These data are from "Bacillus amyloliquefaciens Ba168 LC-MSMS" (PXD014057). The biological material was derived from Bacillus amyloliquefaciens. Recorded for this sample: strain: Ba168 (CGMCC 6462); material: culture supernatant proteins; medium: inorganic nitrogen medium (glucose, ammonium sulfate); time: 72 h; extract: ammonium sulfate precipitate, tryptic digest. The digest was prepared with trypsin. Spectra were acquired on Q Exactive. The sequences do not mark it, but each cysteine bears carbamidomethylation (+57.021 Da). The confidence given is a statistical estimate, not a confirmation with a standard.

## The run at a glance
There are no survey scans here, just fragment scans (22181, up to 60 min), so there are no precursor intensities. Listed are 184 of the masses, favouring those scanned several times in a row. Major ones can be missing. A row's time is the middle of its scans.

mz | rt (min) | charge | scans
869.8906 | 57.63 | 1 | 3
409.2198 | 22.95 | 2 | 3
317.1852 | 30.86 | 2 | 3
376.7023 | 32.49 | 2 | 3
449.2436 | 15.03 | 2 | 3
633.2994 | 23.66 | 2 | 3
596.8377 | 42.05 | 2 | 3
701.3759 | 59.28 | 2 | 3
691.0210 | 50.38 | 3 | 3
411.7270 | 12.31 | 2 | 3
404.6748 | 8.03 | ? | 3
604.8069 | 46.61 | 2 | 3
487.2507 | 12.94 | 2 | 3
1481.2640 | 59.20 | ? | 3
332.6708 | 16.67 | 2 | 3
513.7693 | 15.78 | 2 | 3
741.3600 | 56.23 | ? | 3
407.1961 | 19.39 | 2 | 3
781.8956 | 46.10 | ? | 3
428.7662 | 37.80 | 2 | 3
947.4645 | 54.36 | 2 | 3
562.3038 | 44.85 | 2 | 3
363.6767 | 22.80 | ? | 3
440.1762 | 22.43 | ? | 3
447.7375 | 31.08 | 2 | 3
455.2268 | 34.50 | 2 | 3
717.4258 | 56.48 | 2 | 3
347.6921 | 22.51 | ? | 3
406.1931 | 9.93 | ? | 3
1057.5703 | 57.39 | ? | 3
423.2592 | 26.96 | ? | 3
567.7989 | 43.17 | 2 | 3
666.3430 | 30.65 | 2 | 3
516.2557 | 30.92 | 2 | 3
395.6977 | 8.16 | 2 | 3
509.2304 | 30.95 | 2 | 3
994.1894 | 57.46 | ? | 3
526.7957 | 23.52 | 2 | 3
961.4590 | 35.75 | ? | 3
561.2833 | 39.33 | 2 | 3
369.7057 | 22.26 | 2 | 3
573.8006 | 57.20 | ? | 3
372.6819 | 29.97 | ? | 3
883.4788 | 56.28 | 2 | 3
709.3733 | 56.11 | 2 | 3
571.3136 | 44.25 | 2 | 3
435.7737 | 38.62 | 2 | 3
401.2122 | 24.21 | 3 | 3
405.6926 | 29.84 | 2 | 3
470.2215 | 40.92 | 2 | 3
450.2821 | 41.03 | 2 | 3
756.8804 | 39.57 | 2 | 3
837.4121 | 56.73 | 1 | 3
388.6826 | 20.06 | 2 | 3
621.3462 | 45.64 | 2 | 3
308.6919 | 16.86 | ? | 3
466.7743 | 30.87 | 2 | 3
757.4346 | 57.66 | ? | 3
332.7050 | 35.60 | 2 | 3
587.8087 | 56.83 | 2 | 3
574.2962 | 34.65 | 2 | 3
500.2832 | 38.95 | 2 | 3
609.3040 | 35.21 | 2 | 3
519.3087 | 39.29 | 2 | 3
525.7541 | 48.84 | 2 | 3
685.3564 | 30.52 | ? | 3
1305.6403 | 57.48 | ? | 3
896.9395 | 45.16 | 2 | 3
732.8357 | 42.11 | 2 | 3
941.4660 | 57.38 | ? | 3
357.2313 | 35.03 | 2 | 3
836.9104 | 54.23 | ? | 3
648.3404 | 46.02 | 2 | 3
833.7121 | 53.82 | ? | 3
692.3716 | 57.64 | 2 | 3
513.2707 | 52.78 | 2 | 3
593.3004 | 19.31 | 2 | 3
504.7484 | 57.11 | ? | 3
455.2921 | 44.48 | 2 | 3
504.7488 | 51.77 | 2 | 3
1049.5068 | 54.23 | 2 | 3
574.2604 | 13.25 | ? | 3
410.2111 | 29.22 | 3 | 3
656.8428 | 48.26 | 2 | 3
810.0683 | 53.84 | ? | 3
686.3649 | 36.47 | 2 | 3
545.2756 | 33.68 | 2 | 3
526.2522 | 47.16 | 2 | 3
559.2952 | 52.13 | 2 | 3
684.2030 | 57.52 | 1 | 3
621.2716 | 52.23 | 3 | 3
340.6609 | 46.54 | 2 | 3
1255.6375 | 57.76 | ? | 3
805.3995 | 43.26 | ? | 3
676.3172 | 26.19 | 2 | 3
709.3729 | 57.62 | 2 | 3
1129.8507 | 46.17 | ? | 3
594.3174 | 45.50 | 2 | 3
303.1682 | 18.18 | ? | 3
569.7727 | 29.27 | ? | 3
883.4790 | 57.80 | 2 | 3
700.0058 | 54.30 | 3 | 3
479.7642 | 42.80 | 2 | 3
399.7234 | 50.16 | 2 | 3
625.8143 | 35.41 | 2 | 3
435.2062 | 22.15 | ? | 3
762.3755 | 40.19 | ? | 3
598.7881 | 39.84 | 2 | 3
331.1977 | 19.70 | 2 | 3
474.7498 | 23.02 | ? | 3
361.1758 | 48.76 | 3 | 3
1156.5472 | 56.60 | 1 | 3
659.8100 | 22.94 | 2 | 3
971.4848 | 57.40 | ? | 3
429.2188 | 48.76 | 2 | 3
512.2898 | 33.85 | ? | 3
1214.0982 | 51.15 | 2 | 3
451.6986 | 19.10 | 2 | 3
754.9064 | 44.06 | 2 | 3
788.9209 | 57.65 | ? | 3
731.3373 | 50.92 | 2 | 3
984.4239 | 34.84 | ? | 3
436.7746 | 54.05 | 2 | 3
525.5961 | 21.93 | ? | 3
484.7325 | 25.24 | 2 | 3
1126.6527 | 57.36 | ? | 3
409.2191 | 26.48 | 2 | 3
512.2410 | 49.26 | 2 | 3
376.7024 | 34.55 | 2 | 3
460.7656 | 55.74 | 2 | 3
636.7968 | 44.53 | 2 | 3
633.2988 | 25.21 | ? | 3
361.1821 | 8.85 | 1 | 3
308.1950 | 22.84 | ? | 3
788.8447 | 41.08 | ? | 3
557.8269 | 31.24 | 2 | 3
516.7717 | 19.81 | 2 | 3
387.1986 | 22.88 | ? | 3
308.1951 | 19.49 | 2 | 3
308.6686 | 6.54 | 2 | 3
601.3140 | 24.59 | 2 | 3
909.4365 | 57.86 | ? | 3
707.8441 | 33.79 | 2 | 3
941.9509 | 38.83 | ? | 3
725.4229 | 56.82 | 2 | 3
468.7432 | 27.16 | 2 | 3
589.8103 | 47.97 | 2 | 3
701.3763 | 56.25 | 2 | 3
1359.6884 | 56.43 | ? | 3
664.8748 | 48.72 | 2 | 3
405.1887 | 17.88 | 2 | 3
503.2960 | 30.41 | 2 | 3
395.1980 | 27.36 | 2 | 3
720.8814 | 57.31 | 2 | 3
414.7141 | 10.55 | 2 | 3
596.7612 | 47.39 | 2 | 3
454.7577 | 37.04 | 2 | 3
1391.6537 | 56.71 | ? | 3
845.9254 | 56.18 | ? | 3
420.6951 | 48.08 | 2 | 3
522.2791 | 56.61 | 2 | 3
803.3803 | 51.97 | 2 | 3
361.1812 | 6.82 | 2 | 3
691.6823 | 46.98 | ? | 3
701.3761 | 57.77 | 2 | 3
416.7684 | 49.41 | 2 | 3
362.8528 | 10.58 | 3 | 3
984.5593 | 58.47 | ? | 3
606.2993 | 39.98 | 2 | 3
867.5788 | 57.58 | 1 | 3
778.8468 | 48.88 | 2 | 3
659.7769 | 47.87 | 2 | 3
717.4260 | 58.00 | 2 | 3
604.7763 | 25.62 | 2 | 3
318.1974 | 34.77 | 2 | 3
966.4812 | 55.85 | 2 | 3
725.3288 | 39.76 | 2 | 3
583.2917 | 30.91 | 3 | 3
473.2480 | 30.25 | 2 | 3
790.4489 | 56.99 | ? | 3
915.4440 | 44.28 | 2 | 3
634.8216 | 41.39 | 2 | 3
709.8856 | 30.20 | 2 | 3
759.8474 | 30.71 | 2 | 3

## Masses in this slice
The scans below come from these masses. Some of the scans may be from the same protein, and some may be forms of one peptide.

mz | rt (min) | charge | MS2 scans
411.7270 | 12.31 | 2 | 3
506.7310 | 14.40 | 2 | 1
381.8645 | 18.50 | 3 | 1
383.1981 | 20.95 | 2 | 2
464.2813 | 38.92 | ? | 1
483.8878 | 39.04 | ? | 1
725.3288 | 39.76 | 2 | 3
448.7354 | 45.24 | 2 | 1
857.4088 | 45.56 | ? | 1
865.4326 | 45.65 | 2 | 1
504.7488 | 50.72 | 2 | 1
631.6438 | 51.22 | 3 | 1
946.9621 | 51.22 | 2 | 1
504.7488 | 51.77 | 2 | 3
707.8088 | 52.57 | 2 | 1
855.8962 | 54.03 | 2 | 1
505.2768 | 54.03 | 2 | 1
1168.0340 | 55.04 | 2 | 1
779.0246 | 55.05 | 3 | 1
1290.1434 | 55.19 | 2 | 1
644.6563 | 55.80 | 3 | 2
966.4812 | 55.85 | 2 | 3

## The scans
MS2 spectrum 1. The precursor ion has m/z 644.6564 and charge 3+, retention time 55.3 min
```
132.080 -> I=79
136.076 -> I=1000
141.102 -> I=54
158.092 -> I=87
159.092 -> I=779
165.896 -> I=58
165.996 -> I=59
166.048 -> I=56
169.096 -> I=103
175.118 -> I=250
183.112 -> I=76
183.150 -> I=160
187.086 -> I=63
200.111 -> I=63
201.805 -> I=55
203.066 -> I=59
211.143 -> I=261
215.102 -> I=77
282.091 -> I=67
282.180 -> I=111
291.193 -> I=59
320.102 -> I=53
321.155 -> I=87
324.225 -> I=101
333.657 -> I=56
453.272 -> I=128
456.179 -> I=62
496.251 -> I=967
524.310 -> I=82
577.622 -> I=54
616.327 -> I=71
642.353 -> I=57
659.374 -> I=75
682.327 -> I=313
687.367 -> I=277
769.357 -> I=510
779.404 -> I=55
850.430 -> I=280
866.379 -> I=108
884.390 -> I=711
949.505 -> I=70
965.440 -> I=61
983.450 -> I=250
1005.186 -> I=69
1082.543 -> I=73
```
Top hit: APLIEYYVVDSWGTYR (99%)
What each peak is: immonium Y (136.076); a2 (141.102); y1-NH3 (158.092); immonium W (159.092); b2 (169.096); y1 (175.118); int(PL-CO) (183.150); int(DS) (203.066); int(PL) (211.143); int(VD) (215.102); b3 (282.180); y2-NH3 (321.155); int(PLI) (324.225); int(PLIE) (453.272); y4 (496.251); b5 (524.310); int(PLIEY) (616.327); a6 (659.374); y5 (682.327); b6 (687.367); y6 (769.357); b7 (850.430); y7-H2O (866.379); y7 (884.390); b8 (949.505); y8-H2O (965.440); y8 (983.450)

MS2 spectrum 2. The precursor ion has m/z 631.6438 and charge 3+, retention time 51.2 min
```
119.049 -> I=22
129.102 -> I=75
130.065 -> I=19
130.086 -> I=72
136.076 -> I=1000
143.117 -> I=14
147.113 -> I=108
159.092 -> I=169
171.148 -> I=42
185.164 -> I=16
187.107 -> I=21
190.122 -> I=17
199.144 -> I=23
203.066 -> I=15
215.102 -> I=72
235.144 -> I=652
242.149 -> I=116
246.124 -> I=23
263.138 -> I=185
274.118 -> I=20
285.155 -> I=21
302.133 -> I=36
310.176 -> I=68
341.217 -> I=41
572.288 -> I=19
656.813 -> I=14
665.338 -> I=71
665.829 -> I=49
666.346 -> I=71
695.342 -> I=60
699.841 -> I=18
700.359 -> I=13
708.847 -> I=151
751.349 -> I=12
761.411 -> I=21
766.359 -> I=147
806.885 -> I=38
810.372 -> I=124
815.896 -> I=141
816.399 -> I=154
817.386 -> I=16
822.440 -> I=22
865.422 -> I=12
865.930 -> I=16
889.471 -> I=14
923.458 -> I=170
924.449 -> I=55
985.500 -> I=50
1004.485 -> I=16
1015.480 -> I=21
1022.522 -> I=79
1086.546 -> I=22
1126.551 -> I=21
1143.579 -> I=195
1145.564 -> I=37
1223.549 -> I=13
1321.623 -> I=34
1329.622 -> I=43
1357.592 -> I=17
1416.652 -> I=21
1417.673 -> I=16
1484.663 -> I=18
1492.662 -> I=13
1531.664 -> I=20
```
Top hit: YVVDSWGTYRPTGTYK (99%)
What each peak is: y1-H2O (129.102); y1-NH3 (130.086); immonium Y (136.076); y1 (147.113); immonium W (159.092); int(VV-CO) (171.148); int(VD-CO) (187.107); int(VV) (199.144); int(DS) (203.066); int(VD) (215.102); a2 (235.144); int(SW-CO) (246.124); b2 (263.138); int(SW) (274.118); y5²⁺ (285.155); int(VDS) (302.133); y2 (310.176); y10²⁺ (572.288); y11-NH3²⁺ (656.813); y11²⁺ (665.338); y6 (666.346); y12-H2O²⁺ (699.841); y12²⁺ (708.847); y13²⁺ (766.359); y14-H2O²⁺ (806.885); y14²⁺ (815.896); y14²⁺ iso1 (816.399); y7 (822.440); y15²⁺ (865.422); y15²⁺ iso1 (865.930); y8 (985.500); y9 (1086.546); y10-NH3 (1126.551); y10 (1143.579)

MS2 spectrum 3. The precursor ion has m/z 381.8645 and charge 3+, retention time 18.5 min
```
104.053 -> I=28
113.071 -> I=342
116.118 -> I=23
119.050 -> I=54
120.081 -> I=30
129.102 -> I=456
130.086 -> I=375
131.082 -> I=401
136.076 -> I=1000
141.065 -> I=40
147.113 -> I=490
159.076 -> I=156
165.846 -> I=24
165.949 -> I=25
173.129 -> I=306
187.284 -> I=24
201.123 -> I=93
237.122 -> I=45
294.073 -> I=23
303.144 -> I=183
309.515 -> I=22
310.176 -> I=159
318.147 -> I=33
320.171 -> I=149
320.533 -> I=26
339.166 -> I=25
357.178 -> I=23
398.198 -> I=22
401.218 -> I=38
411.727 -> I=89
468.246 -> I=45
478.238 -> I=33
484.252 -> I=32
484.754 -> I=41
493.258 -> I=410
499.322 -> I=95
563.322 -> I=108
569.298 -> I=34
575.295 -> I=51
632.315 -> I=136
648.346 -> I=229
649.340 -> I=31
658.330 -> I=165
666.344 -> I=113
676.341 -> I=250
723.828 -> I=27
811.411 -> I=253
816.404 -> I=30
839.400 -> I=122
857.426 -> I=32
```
Compared with scan 2, this peptide measures about 749.34 Da lighter. The peaks in common include that scan's y1, y2 and y6.
Top hit: GTYRPTGTYK (99%)
What each peak is: y1-H2O (129.102); y1-NH3 (130.086); a2 (131.082); immonium Y (136.076); b2-H2O (141.065); y1 (147.113); b2 (159.076); y2 (310.176); int(YR) (320.171); int(PTGT) (357.178); y7²⁺ (411.727); y4 (468.246); b4 (478.238); y8-H2O²⁺ (484.252); y8²⁺ (493.258); y5 (569.298); b5 (575.295); a6 (648.346); b6-H2O (658.330); y6 (666.344); b6 (676.341); b8-H2O (816.404)

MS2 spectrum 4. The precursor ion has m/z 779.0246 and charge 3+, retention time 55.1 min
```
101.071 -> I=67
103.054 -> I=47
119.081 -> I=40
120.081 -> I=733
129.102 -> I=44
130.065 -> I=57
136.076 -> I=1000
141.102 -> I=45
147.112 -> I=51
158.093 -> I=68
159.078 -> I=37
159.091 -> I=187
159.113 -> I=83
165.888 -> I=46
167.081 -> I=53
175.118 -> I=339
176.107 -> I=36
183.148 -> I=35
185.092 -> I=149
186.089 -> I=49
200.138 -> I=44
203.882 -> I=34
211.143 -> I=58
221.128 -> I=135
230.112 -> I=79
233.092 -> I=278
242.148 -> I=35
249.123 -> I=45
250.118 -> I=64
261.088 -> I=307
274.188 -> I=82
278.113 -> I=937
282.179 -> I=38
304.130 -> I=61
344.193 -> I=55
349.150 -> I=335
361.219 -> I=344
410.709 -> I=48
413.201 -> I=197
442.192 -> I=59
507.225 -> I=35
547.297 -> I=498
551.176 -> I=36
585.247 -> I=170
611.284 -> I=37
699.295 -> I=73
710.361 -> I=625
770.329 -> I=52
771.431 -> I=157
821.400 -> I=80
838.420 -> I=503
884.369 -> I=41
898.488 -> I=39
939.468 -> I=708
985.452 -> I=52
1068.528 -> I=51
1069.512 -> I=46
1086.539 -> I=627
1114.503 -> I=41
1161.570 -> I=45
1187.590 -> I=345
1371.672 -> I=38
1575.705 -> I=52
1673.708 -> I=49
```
Top hit: YNAPSIDGDNTTFTQYWSVR (99%)
What each peak is: immonium Q (101.071); immonium F (120.081); immonium Y (136.076); y1-NH3 (158.093); immonium W (159.091); int(PS-H2O) (167.081); y1 (175.118); int(PS) (185.092); int(NA) (186.089); int(TF-CO) (221.128); int(TQ) (230.112); int(TF) (249.123); a2 (250.118); b2-NH3 (261.088); y2 (274.188); b2 (278.113); y3-NH3 (344.193); b3 (349.150); y3 (361.219); y6-H2O²⁺ (410.709); int(PSID) (413.201); y4 (547.297); int(PSIDGD) (585.247); y5 (710.361); y6-NH3 (821.400); y6 (838.420); y7 (939.468); y17-NH3²⁺ (985.452); y8-H2O (1068.528); y8-NH3 (1069.512); y8 (1086.539); y9 (1187.590)

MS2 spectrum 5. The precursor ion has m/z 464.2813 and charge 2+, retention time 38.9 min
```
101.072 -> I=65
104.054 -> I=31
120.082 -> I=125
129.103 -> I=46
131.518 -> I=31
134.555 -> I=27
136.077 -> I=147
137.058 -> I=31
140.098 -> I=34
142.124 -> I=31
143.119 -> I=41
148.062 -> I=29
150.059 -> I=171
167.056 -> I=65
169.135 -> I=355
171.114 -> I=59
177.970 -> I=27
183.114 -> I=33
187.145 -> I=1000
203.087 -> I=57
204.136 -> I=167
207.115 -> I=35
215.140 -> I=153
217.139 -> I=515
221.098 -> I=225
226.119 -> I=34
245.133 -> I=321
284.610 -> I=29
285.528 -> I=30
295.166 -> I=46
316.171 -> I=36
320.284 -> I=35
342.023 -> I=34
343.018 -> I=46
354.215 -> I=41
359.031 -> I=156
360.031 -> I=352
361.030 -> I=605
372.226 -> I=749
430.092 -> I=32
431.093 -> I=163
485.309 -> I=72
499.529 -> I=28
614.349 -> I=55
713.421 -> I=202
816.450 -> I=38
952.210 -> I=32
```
Top hit: TIVEIPAGK (99%)
What each peak is: y1-H2O (129.103); a2 (187.145); y2 (204.136); b2 (215.140); int(PAG) (226.119); y4-H2O (354.215); y4 (372.226); y5 (485.309); y6 (614.349); y7 (713.421)

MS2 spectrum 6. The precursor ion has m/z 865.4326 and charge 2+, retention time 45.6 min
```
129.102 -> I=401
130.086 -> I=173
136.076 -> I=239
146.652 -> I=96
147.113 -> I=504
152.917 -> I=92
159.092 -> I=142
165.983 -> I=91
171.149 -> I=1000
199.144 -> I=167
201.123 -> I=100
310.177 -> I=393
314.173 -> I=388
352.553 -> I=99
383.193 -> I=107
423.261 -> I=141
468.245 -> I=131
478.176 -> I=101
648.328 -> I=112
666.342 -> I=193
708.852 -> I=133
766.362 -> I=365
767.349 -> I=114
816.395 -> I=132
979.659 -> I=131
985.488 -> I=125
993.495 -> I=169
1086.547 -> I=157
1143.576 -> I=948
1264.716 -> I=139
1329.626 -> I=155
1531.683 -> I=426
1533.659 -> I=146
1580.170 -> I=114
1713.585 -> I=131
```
Relative to scan 2, this peptide measures about 163.06 Da lighter. Shared peaks include scan 2's y1, y2, y6, y9, y10, y12²⁺ and y13²⁺.
Top hit: VVDSWGTYRPTGTYK (99%)
What each peak is: y1-H2O (129.102); y1-NH3 (130.086); immonium Y (136.076); y1 (147.113); immonium W (159.092); a2 (171.149); b2 (199.144); y2 (310.177); b3 (314.173); b4-H2O (383.193); y4 (468.245); y6-H2O (648.328); y6 (666.342); y12²⁺ (708.852); y13²⁺ (766.362); y9 (1086.547); y10 (1143.576)

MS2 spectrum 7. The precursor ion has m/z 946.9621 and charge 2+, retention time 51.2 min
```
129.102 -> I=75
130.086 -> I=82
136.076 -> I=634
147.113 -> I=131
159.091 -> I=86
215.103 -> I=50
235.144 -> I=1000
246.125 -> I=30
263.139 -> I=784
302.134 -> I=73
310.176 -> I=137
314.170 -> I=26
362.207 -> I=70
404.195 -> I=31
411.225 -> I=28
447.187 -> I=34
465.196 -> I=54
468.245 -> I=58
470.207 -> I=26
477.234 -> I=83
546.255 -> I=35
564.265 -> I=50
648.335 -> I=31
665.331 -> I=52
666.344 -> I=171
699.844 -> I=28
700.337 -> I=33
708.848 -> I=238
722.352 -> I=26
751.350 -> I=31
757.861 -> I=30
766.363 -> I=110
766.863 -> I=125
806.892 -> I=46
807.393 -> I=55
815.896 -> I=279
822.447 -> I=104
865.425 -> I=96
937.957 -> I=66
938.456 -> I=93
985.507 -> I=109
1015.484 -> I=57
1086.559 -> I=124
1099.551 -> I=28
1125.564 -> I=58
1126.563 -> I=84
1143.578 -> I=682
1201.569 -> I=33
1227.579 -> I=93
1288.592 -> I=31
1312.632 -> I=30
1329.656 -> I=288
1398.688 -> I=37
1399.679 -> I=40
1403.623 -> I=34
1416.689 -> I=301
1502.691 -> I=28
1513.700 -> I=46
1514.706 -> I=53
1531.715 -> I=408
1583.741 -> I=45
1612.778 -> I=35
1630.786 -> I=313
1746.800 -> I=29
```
Same neutral mass as scan 2, in a different charge state and at about the same time. Recurring here: that scan's y8, y9, y10, y11²⁺, y12²⁺, y13²⁺, y14²⁺ and y15²⁺.
Top hit: YVVDSWGTYRPTGTYK (99%)
What each peak is: y1-H2O (129.102); y1-NH3 (130.086); immonium Y (136.076); y1 (147.113); immonium W (159.091); int(VD) (215.103); a2 (235.144); b2 (263.139); int(VDS) (302.134); y2 (310.176); int(VVD) (314.170); b3 (362.207); y3 (411.225); y4 (468.245); b4 (477.234); b5-H2O (546.255); b5 (564.265); y6-H2O (648.335); y11²⁺ (665.331); y6 (666.344); y12-H2O²⁺ (699.844); y12-NH3²⁺ (700.337); y12²⁺ (708.848); y13²⁺ (766.363); y13²⁺ iso1 (766.863); y14-H2O²⁺ (806.892); y14-H2O²⁺ iso1 (807.393); y14²⁺ (815.896); y7 (822.447); y15²⁺ (865.425); precursor-H2O²⁺ (937.957); precursor-NH3²⁺ (938.456); y8 (985.507); y9 (1086.559); y10-H2O (1125.564); y10 (1143.578); b10 (1227.579); y11-NH3 (1312.632); y11 (1329.656); y12-H2O (1398.688); y12-H2O iso1 (1399.679); y12 (1416.689); y13-H2O (1513.700); y13-H2O iso1 (1514.706); y13 (1531.715); b14 (1583.741); y14-H2O (1612.778); y14 (1630.786); b15 (1746.800)

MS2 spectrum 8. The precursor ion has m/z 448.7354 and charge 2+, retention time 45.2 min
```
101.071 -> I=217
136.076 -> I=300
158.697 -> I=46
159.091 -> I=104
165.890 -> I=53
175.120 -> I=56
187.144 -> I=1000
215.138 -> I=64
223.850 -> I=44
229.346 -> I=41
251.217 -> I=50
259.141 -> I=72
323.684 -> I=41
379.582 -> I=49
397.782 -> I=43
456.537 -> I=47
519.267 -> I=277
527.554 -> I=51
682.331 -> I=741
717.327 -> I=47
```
Top hit: TLYGWTR (90%)
What each peak is: immonium Y (136.076); immonium W (159.091); y1 (175.120); a2 (187.144); b2 (215.138); y2-NH3 (259.141); y4 (519.267); y5 (682.331)

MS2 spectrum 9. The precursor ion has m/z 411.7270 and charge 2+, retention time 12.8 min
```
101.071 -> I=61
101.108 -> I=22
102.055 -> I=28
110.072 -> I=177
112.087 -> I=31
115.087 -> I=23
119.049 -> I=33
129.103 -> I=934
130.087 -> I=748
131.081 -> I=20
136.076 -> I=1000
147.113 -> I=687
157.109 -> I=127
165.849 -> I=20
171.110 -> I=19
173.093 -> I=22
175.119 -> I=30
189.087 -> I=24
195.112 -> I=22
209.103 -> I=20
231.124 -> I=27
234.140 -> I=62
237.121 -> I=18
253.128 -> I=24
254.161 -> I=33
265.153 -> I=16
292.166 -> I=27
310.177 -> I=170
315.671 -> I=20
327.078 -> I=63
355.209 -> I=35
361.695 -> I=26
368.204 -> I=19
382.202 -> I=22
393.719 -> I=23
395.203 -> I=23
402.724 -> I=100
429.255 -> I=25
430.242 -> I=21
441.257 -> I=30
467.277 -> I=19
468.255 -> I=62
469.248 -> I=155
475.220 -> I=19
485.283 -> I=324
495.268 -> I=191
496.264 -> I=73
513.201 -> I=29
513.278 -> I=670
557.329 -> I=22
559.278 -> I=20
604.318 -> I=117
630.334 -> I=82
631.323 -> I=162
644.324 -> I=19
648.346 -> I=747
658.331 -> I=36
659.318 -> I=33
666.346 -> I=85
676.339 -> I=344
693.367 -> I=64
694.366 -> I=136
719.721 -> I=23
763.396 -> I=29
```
Relative to scan 3, the neutral mass is about 321.13 Da lighter. Shared peaks include that scan's y1, y2 and y6. Moved by the same mass: that scan's b5 to 254.161 (b2 here), b6 to 355.209 (b3 here).
Top hit: RPTGTYK (98%)
What each peak is: immonium K (101.108); immonium R-NH3 (112.087); y1-H2O (129.103); y1-NH3 (130.087); immonium Y (136.076); y1 (147.113); b2 (254.161); y2-H2O (292.166); y2 (310.177); b3 (355.209); b4-NH3 (395.203); precursor-H2O²⁺ (402.724); a5 (485.283); b5-H2O (495.268); b5 (513.278); a6 (648.346); b6-H2O (658.331); b6-NH3 (659.318); y6 (666.346); b6 (676.339)

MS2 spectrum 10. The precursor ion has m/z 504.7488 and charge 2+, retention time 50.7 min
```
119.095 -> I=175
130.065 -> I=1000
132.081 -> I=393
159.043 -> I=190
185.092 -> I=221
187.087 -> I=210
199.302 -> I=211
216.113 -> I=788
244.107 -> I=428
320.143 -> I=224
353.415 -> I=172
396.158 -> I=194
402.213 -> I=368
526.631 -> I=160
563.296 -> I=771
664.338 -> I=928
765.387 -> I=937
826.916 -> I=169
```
Top hit: GWTTGSPFR (90%)
What each peak is: int(SP) (185.092); a2 (216.113); b2 (244.107); y3-NH3 (402.213); y5 (563.296); y6 (664.338); y7 (765.387)

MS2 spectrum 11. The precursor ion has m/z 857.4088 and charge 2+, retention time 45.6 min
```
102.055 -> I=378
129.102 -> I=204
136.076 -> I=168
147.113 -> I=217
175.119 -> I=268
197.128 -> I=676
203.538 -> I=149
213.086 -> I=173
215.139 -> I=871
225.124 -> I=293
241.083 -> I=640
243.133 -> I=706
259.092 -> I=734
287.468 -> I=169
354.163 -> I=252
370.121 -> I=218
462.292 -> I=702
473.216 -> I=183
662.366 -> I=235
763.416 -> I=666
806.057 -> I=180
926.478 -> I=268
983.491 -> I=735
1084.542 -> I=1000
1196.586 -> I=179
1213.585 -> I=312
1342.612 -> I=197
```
Top hit: ELEEETGYTAETLTK (99%)
What each peak is: a1 (102.055); y1-H2O (129.102); immonium Y (136.076); y1 (147.113); a2 (215.139); b2-H2O (225.124); int(EE-H2O) (241.083); b2 (243.133); int(EE) (259.092); b3-H2O (354.163); y4 (462.292); y6 (662.366); y7 (763.416); y8 (926.478); y9 (983.491); y10 (1084.542); y11 (1213.585); y12 (1342.612)

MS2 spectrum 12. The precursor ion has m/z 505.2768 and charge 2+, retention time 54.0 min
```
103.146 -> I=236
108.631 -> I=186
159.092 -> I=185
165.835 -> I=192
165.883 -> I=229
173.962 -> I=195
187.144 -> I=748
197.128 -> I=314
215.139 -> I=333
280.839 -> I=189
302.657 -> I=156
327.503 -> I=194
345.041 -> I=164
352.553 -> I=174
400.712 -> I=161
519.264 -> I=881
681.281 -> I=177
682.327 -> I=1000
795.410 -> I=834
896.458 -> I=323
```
Top hit: LTLYGWTR (99%)
What each peak is: immonium W (159.092); a2 (187.144); b2-H2O (197.128); b2 (215.139); y4 (519.264); y5 (682.327); y6 (795.410); y7 (896.458)

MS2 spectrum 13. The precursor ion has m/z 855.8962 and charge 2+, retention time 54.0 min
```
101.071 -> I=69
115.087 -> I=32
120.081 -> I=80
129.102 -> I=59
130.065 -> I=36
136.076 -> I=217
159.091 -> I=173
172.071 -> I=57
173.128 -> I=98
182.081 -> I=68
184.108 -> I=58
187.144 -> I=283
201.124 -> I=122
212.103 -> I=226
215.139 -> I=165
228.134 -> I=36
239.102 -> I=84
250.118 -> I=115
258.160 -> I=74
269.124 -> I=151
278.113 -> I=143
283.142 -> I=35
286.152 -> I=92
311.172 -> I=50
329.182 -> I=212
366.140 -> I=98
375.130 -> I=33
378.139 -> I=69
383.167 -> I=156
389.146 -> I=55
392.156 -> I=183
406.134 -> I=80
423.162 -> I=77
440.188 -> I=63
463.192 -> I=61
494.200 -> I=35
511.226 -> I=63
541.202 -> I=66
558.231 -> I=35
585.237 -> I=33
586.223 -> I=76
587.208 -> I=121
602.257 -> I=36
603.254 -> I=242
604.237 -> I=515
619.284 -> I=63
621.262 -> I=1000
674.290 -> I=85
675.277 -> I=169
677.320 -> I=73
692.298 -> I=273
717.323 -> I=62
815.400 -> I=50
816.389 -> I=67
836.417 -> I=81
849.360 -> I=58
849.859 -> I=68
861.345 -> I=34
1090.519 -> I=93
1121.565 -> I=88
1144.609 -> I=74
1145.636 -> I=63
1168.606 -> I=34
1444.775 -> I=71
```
Top hit: TINYNAGVWAPNGNGY (90%)
What each peak is: immonium Y (136.076); immonium W (159.091); int(NG) (172.071); y1 (182.081); int(PN-CO) (184.108); a2 (187.144); int(PN) (212.103); b2 (215.139); int(IN) (228.134); y2 (239.102); int(NY-CO) (250.118); int(VW-CO) (258.160); int(PNG) (269.124); int(NY) (278.113); int(VW) (286.152); b3-H2O (311.172); b3 (329.182); int(PNGN) (383.167); y4-H2O (392.156); int(PNGNG) (440.188); int(NYNA) (463.192); y6-NH3 (604.237); y6 (621.262); y7-NH3 (675.277); b6 (677.320); y7 (692.298); b7-NH3 (717.323); b8-H2O (815.400); b8-NH3 (816.389); y8-NH3 (861.345); b10 (1090.519)

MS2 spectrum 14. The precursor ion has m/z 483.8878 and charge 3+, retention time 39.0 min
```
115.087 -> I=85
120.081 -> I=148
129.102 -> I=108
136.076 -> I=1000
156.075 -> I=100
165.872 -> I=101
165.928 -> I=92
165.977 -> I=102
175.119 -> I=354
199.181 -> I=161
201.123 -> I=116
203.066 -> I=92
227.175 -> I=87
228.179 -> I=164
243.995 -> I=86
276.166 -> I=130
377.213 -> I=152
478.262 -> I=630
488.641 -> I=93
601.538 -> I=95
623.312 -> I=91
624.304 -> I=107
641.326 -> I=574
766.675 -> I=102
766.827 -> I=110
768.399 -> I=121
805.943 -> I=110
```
Top hit: SDGGTYDIYTTTR (99%)
What each peak is: immonium Y (136.076); y1 (175.119); b2 (203.066); y2 (276.166); y3 (377.213); y4 (478.262); y5-H2O (623.312); y11²⁺ (624.304); y5 (641.326)

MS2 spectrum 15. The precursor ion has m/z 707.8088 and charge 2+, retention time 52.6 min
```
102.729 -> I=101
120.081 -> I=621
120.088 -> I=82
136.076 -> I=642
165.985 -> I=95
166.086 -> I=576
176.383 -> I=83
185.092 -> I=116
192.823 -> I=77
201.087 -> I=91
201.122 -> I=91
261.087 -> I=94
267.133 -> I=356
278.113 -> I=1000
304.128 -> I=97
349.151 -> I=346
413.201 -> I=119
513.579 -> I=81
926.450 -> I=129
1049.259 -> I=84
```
Against scan 4, this peptide measures about 920.45 Da lighter. The peaks in common include scan 4's b2 and b3. Moved by the same mass: scan 4's y8 to 166.086 (y1 here), y9 to 267.133 (y2 here).
Top hit: YNAPSIDGDNTTF (80%); anything else (20%)
What each peak is: immonium F (120.081); immonium Y (136.076); y1 (166.086); int(PS) (185.092); int(SI) (201.122); b2-NH3 (261.087); y2 (267.133); b2 (278.113); b3 (349.151); int(PSID) (413.201)

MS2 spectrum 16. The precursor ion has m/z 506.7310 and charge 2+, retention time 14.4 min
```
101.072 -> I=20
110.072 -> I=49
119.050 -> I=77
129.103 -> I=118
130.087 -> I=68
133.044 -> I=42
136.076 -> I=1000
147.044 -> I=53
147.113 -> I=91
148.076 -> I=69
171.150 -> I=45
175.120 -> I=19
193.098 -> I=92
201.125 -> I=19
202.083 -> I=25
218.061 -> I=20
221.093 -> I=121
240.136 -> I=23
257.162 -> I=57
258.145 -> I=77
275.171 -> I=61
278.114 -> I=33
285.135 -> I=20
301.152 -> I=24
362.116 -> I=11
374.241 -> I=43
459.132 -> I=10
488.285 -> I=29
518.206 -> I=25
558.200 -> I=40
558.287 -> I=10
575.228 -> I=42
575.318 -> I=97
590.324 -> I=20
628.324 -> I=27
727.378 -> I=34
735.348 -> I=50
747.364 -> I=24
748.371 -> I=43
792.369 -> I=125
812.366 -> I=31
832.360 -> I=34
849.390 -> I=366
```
Top hit: YGGCSNVQK (99%)
What each peak is: immonium Q (101.072); y1-H2O (129.103); y1-NH3 (130.087); immonium C(cam) (133.044); immonium Y (136.076); y1 (147.113); a2 (193.098); int(SN) (202.083); int(GC) (218.061); b2 (221.093); y2-H2O (257.162); y2-NH3 (258.145); y2 (275.171); b3 (278.114); int(SNV) (301.152); int(CSN) (362.116); y3 (374.241); y4 (488.285); y5-NH3 (558.287); y5 (575.318); y6 (735.348); y7 (792.369); y8-NH3 (832.360); y8 (849.390)

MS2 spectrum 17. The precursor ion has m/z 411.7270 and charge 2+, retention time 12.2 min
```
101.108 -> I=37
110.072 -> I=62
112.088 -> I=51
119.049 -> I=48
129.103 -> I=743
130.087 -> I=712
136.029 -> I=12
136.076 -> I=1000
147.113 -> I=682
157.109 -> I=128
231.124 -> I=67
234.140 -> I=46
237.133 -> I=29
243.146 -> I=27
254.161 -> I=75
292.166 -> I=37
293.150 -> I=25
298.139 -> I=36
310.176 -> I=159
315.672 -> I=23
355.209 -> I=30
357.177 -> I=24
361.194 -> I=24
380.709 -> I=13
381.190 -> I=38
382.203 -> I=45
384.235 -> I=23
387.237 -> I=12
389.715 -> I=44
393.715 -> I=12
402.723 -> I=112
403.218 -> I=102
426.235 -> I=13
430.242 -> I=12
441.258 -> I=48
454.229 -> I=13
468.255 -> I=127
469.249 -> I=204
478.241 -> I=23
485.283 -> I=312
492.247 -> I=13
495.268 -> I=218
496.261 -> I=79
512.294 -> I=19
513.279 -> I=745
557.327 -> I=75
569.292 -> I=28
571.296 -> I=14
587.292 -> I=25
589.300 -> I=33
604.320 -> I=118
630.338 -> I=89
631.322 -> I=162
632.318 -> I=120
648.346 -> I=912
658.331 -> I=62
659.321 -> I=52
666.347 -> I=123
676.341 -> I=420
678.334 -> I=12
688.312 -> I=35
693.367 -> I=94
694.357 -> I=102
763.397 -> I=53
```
The same precursor as scan 9. Shared peaks include that scan's b2, b3, b5, b6, y1, y2 and y6.
Top hit: RPTGTYK (98%)
What each peak is: immonium K (101.108); immonium R-NH3 (112.088); y1-H2O (129.103); y1-NH3 (130.087); immonium Y (136.076); y1 (147.113); b2-NH3 (237.133); b2 (254.161); y2-H2O (292.166); y2-NH3 (293.150); y2 (310.176); b3 (355.209); int(PTGT) (357.177); precursor-H2O²⁺ (402.723); precursor-NH3²⁺ (403.218); a5 (485.283); b5-H2O (495.268); b5 (513.279); y5 (569.292); a6 (648.346); b6-H2O (658.331); b6-NH3 (659.321); y6 (666.347); b6 (676.341)

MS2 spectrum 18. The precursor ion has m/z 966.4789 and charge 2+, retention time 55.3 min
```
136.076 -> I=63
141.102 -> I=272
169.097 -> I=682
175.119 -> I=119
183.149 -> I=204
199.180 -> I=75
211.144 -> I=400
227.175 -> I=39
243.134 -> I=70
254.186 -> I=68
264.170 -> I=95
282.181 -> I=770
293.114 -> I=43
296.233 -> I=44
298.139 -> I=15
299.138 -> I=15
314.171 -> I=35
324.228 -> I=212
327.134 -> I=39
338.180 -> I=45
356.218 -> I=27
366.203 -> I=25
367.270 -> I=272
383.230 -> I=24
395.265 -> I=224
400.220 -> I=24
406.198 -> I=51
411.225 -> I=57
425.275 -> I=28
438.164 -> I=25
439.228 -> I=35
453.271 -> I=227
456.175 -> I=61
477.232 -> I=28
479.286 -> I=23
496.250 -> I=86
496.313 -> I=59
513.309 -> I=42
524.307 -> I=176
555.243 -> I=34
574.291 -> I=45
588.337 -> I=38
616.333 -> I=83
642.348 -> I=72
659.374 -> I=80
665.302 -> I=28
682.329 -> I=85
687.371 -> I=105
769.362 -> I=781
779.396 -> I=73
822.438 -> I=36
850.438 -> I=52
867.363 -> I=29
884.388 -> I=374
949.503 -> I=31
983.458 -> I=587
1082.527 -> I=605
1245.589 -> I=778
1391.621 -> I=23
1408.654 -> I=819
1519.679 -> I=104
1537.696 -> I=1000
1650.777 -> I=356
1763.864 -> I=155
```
Same neutral mass as scan 1, at another charge and at about the same time. Recurring here: that scan's b7, b8, y1, y4, y5, y6, y7 and y8.
Top hit: APLIEYYVVDSWGTYR (99%)
What each peak is: immonium Y (136.076); a2 (141.102); b2 (169.097); y1 (175.119); int(PL-CO) (183.149); int(LI-CO) (199.180); int(PL) (211.144); int(LI) (227.175); int(IE) (243.134); a3 (254.186); b3-H2O (264.170); b3 (282.181); int(EY) (293.114); int(YY-CO) (299.138); int(VVD) (314.171); int(PLI) (324.228); int(YY) (327.134); y2 (338.180); int(LIE) (356.218); a4 (367.270); b4 (395.265); int(IEY) (406.198); int(EYY-H2O) (438.164); y3 (439.228); int(PLIE) (453.271); int(EYY) (456.175); int(YVVD) (477.232); y4 (496.250); a5 (496.313); b5 (524.307); int(EYYV) (555.243); int(PLIEY) (616.333); a6 (659.374); y5-NH3 (665.302); y5 (682.329); b6 (687.371); y6 (769.362); int(PLIEYY) (779.396); a7 (822.438); b7 (850.438); y7-NH3 (867.363); y7 (884.388); b8 (949.503); y8 (983.458); y9 (1082.527); y10 (1245.589); y11-NH3 (1391.621); y11 (1408.654); y12-H2O (1519.679); y12 (1537.696); y13 (1650.777); y14 (1763.864)

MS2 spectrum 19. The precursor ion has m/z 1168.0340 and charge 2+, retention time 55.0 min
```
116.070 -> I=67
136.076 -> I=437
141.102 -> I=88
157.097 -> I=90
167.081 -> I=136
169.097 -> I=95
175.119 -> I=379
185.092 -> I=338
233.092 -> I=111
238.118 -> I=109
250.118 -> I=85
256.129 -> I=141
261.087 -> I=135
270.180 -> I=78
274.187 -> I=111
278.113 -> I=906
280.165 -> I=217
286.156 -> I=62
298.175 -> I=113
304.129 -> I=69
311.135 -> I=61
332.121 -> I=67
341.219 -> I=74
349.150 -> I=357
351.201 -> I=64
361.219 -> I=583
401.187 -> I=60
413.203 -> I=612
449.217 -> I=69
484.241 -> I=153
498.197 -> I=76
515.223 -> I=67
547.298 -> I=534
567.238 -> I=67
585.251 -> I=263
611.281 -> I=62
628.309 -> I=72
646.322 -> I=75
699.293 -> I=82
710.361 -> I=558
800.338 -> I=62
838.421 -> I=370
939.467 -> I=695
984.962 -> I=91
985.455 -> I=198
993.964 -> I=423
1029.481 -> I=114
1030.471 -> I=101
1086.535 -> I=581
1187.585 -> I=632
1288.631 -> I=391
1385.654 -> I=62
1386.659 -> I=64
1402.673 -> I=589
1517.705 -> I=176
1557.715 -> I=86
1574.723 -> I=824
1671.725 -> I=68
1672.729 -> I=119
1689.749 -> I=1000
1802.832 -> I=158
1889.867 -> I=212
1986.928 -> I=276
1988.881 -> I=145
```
Same neutral mass as scan 4, at another charge and at about the same time. Shared peaks include scan 4's y2, y3, y4, y5, y6, y7, y8 and y9.
Top hit: YNAPSIDGDNTTFTQYWSVR (99%)
What each peak is: immonium Y (136.076); int(AP-CO) (141.102); int(PS-CO) (157.097); int(PS-H2O) (167.081); int(AP) (169.097); y1 (175.119); int(PS) (185.092); int(APS-H2O) (238.118); a2 (250.118); int(APS) (256.129); b2-NH3 (261.087); y2 (274.187); b2 (278.113); int(PSI-H2O) (280.165); int(PSI) (298.175); b3-NH3 (332.121); b3 (349.150); y3 (361.219); int(PSID) (413.203); b5-H2O (515.223); y4 (547.298); int(PSIDGD) (585.251); b6-H2O (628.309); b6 (646.322); y5 (710.361); y6 (838.421); y7 (939.467); y17-H2O²⁺ (984.962); y17-NH3²⁺ (985.455); y17²⁺ (993.964); y18²⁺ (1029.481); y8 (1086.535); y9 (1187.585); y10 (1288.631); y11-NH3 (1385.654); y11-NH3 iso1 (1386.659); y11 (1402.673); y12 (1517.705); y13 (1574.723); y14-H2O (1671.725); y14-NH3 (1672.729); y14 (1689.749); y15 (1802.832); y16 (1889.867); y17 (1986.928)

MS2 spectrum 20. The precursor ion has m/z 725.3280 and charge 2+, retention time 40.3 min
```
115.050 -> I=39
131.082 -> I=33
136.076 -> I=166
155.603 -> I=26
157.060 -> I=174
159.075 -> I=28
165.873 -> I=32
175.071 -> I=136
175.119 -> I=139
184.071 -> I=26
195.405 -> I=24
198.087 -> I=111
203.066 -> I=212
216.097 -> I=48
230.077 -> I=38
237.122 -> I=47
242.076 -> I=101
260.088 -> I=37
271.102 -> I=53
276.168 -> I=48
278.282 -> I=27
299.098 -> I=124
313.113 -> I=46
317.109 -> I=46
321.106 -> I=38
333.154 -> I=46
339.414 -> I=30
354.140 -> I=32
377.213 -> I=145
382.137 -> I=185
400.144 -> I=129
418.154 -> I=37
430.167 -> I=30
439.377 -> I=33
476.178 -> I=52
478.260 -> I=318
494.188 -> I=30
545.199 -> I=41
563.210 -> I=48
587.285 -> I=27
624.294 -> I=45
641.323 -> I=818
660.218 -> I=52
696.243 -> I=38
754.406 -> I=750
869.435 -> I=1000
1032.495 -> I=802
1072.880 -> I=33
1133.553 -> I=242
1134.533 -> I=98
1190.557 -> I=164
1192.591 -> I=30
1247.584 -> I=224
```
Same neutral mass as scan 14, in a different charge state. Recurring here: that scan's b2, y1, y2, y3, y4, y5 and y11²⁺.
Top hit: SDGGTYDIYTTTR (99%)
What each peak is: int(GG) (115.050); int(GT-CO) (131.082); immonium Y (136.076); int(GT) (159.075); a2 (175.071); y1 (175.119); int(GGT-H2O) (198.087); b2 (203.066); int(GGT) (216.097); int(DGG) (230.077); b3-H2O (242.076); b3 (260.088); y2 (276.168); b4-H2O (299.098); b4 (317.109); y3 (377.213); b5-H2O (400.144); b5 (418.154); y4 (478.260); b6-H2O (563.210); y11²⁺ (624.294); y5 (641.323); b7 (696.243); y6 (754.406); y7 (869.435); y8 (1032.495); y9 (1133.553); y10 (1190.557); y11 (1247.584)

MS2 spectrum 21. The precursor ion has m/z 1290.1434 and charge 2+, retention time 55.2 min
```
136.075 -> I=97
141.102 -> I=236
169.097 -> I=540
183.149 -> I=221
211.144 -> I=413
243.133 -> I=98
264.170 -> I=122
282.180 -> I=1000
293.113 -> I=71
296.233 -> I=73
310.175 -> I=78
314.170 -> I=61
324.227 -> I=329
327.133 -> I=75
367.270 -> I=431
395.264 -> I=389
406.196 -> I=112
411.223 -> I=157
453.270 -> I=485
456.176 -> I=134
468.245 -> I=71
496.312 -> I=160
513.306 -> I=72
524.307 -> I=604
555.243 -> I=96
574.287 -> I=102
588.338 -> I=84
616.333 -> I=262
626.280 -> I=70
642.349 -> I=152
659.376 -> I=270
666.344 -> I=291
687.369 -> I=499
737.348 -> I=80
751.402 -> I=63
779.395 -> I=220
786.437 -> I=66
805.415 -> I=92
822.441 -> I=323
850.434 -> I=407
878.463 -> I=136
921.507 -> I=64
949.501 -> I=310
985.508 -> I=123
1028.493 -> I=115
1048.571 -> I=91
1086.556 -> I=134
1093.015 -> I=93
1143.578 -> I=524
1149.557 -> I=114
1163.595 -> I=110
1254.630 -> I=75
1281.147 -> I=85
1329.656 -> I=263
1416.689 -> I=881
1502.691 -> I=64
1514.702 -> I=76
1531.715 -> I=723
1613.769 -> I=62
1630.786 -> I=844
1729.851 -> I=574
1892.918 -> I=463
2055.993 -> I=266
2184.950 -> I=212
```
Compared with scan 1, this peptide measures about 647.32 Da heavier. Recurring here: that scan's b2, b3, b5, b6, b7 and b8. Shifted by that mass: scan 1's y1 to 822.441 (y7 here), y4 to 1143.578 (y10 here), y5 to 1329.656 (y11 here), y6 to 1416.689 (y12 here), y7 to 1531.715 (y13 here).
Top hit: APLIEYYVVDSWGTYRPTGTYK (99%)
What each peak is: immonium Y (136.075); a2 (141.102); b2 (169.097); int(PL-CO) (183.149); int(PL) (211.144); int(IE) (243.133); b3-H2O (264.170); b3 (282.180); int(EY) (293.113); y2 (310.175); int(VVD) (314.170); int(PLI) (324.227); int(YY) (327.133); a4 (367.270); b4 (395.264); int(IEY) (406.196); y3 (411.223); int(PLIE) (453.270); int(EYY) (456.176); y4 (468.245); a5 (496.312); b5 (524.307); int(EYYV) (555.243); int(PLIEY) (616.333); a6 (659.376); y6 (666.344); b6 (687.369); int(PLIEYY) (779.395); y7-NH3 (805.415); y7 (822.441); b7 (850.434); a8 (921.507); b8 (949.501); y8 (985.508); y17²⁺ (1028.493); b9 (1048.571); y9 (1086.556); y18²⁺ (1093.015); y10 (1143.578); y19²⁺ (1149.557); b10 (1163.595); y21²⁺ (1254.630); precursor-H2O²⁺ (1281.147); y11 (1329.656); y12 (1416.689); y13 (1531.715); y14-NH3 (1613.769); y14 (1630.786); y15 (1729.851); y16 (1892.918); y17 (2055.993)

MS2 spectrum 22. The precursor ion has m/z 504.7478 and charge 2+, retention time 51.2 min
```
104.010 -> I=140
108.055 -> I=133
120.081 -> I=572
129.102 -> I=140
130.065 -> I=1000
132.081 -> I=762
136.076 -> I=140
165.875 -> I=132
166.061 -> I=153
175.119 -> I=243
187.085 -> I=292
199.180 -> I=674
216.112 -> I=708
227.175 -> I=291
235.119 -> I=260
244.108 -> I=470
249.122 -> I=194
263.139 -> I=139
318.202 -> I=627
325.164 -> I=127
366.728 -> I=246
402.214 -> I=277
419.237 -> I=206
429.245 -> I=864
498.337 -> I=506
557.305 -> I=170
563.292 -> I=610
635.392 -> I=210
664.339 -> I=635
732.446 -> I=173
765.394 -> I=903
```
Same precursor as scan 10. Shared peaks include that scan's b2, y5, y6 and y7.
Top hit: GWTTGSPFR (99%)
What each peak is: immonium F (120.081); y1 (175.119); a2 (216.112); b2 (244.108); y3-NH3 (402.214); y3 (419.237); y5 (563.292); y6 (664.339); y7 (765.394)

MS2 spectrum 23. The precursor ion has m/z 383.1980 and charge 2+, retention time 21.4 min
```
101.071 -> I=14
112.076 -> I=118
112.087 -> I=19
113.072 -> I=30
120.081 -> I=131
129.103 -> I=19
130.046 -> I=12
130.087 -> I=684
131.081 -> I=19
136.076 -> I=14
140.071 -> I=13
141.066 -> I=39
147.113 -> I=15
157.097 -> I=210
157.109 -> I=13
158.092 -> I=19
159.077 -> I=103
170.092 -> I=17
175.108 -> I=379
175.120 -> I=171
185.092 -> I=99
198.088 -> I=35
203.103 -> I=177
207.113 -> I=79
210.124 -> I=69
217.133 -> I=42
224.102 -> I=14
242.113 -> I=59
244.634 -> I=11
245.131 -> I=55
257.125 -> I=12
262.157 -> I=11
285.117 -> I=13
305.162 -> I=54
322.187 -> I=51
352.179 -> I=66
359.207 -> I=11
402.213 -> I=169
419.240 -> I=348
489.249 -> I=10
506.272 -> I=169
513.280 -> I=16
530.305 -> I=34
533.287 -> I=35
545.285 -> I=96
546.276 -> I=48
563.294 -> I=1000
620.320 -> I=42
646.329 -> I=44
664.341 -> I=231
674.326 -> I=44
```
Against scan 22, this peptide measures about 243.10 Da lighter. Recurring here: that scan's y1, y3, y5 and y6.
Top hit: TTGSPFR (99%)
What each peak is: immonium R-NH3 (112.087); immonium F (120.081); int(TG-CO) (131.081); int(TG-H2O) (141.066); y1-H2O (157.109); y1-NH3 (158.092); int(TG) (159.077); a2 (175.108); y1 (175.120); b2-H2O (185.092); b2 (203.103); int(PF-CO) (217.133); b3-H2O (242.113); y4-H2O²⁺ (244.634); int(PF) (245.131); y2-NH3 (305.162); y2 (322.187); y3-NH3 (402.213); y3 (419.240); y4-NH3 (489.249); y4 (506.272); y5-H2O (545.285); y5 (563.294); y6-H2O (646.329); y6 (664.341)

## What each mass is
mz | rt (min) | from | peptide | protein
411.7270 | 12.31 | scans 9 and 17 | RPTGTYK | xynA
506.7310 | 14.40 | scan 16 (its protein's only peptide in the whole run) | YGGCSNVQK | FeS cluster biogenesis domain-containing protein (A0AAP7NAQ7) (rests on one peptide)
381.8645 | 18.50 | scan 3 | GTYRPTGTYK | xynA
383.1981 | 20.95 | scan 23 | TTGSPFR | xynA
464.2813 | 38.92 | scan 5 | TIVEIPAGK | ADP-ribose pyrophosphatase (A0AAP7N879)
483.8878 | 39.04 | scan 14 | SDGGTYDIYTTTR | xynA
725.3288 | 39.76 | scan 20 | SDGGTYDIYTTTR | xynA
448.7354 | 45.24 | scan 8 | TLYGWTR | xynA
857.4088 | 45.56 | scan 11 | ELEEETGYTAETLTK | ADP-ribose pyrophosphatase (A0AAP7N879)
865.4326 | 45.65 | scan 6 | VVDSWGTYRPTGTYK | xynA
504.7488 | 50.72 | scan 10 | GWTTGSPFR | xynA
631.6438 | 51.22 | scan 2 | YVVDSWGTYRPTGTYK | xynA
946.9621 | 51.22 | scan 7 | YVVDSWGTYRPTGTYK | xynA
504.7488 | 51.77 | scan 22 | GWTTGSPFR | xynA
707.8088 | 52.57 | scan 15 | YNAPSIDGDNTTF (uncertain) | xynA, if the peptide is right
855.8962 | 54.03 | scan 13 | TINYNAGVWAPNGNGY | xynA
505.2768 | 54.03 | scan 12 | LTLYGWTR | xynA
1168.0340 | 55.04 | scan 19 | YNAPSIDGDNTTFTQYWSVR | xynA
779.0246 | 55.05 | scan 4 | YNAPSIDGDNTTFTQYWSVR | xynA
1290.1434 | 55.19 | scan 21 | APLIEYYVVDSWGTYRPTGTYK | xynA
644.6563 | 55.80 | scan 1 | APLIEYYVVDSWGTYR | xynA
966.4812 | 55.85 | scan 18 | APLIEYYVVDSWGTYR | xynA

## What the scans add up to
- Scans 1, 2, 3, 4, 6, 7, 8, 9, 10, 12, 13, 14, 17, 18, 19, 20, 21, 22 and 23: 13 peptides of Endo-1,4-beta-xylanase (xynA, E0YL13). These scans cover residues 69-123 and 128-160 of its 213 residues. Scan 15 may belong here too.
- Scans 5 and 11: 2 peptides of ADP-ribose pyrophosphatase (BKP66_13695, A0AAP7N879). These scans cover residues 70-78 and 92-106 of its 184 residues.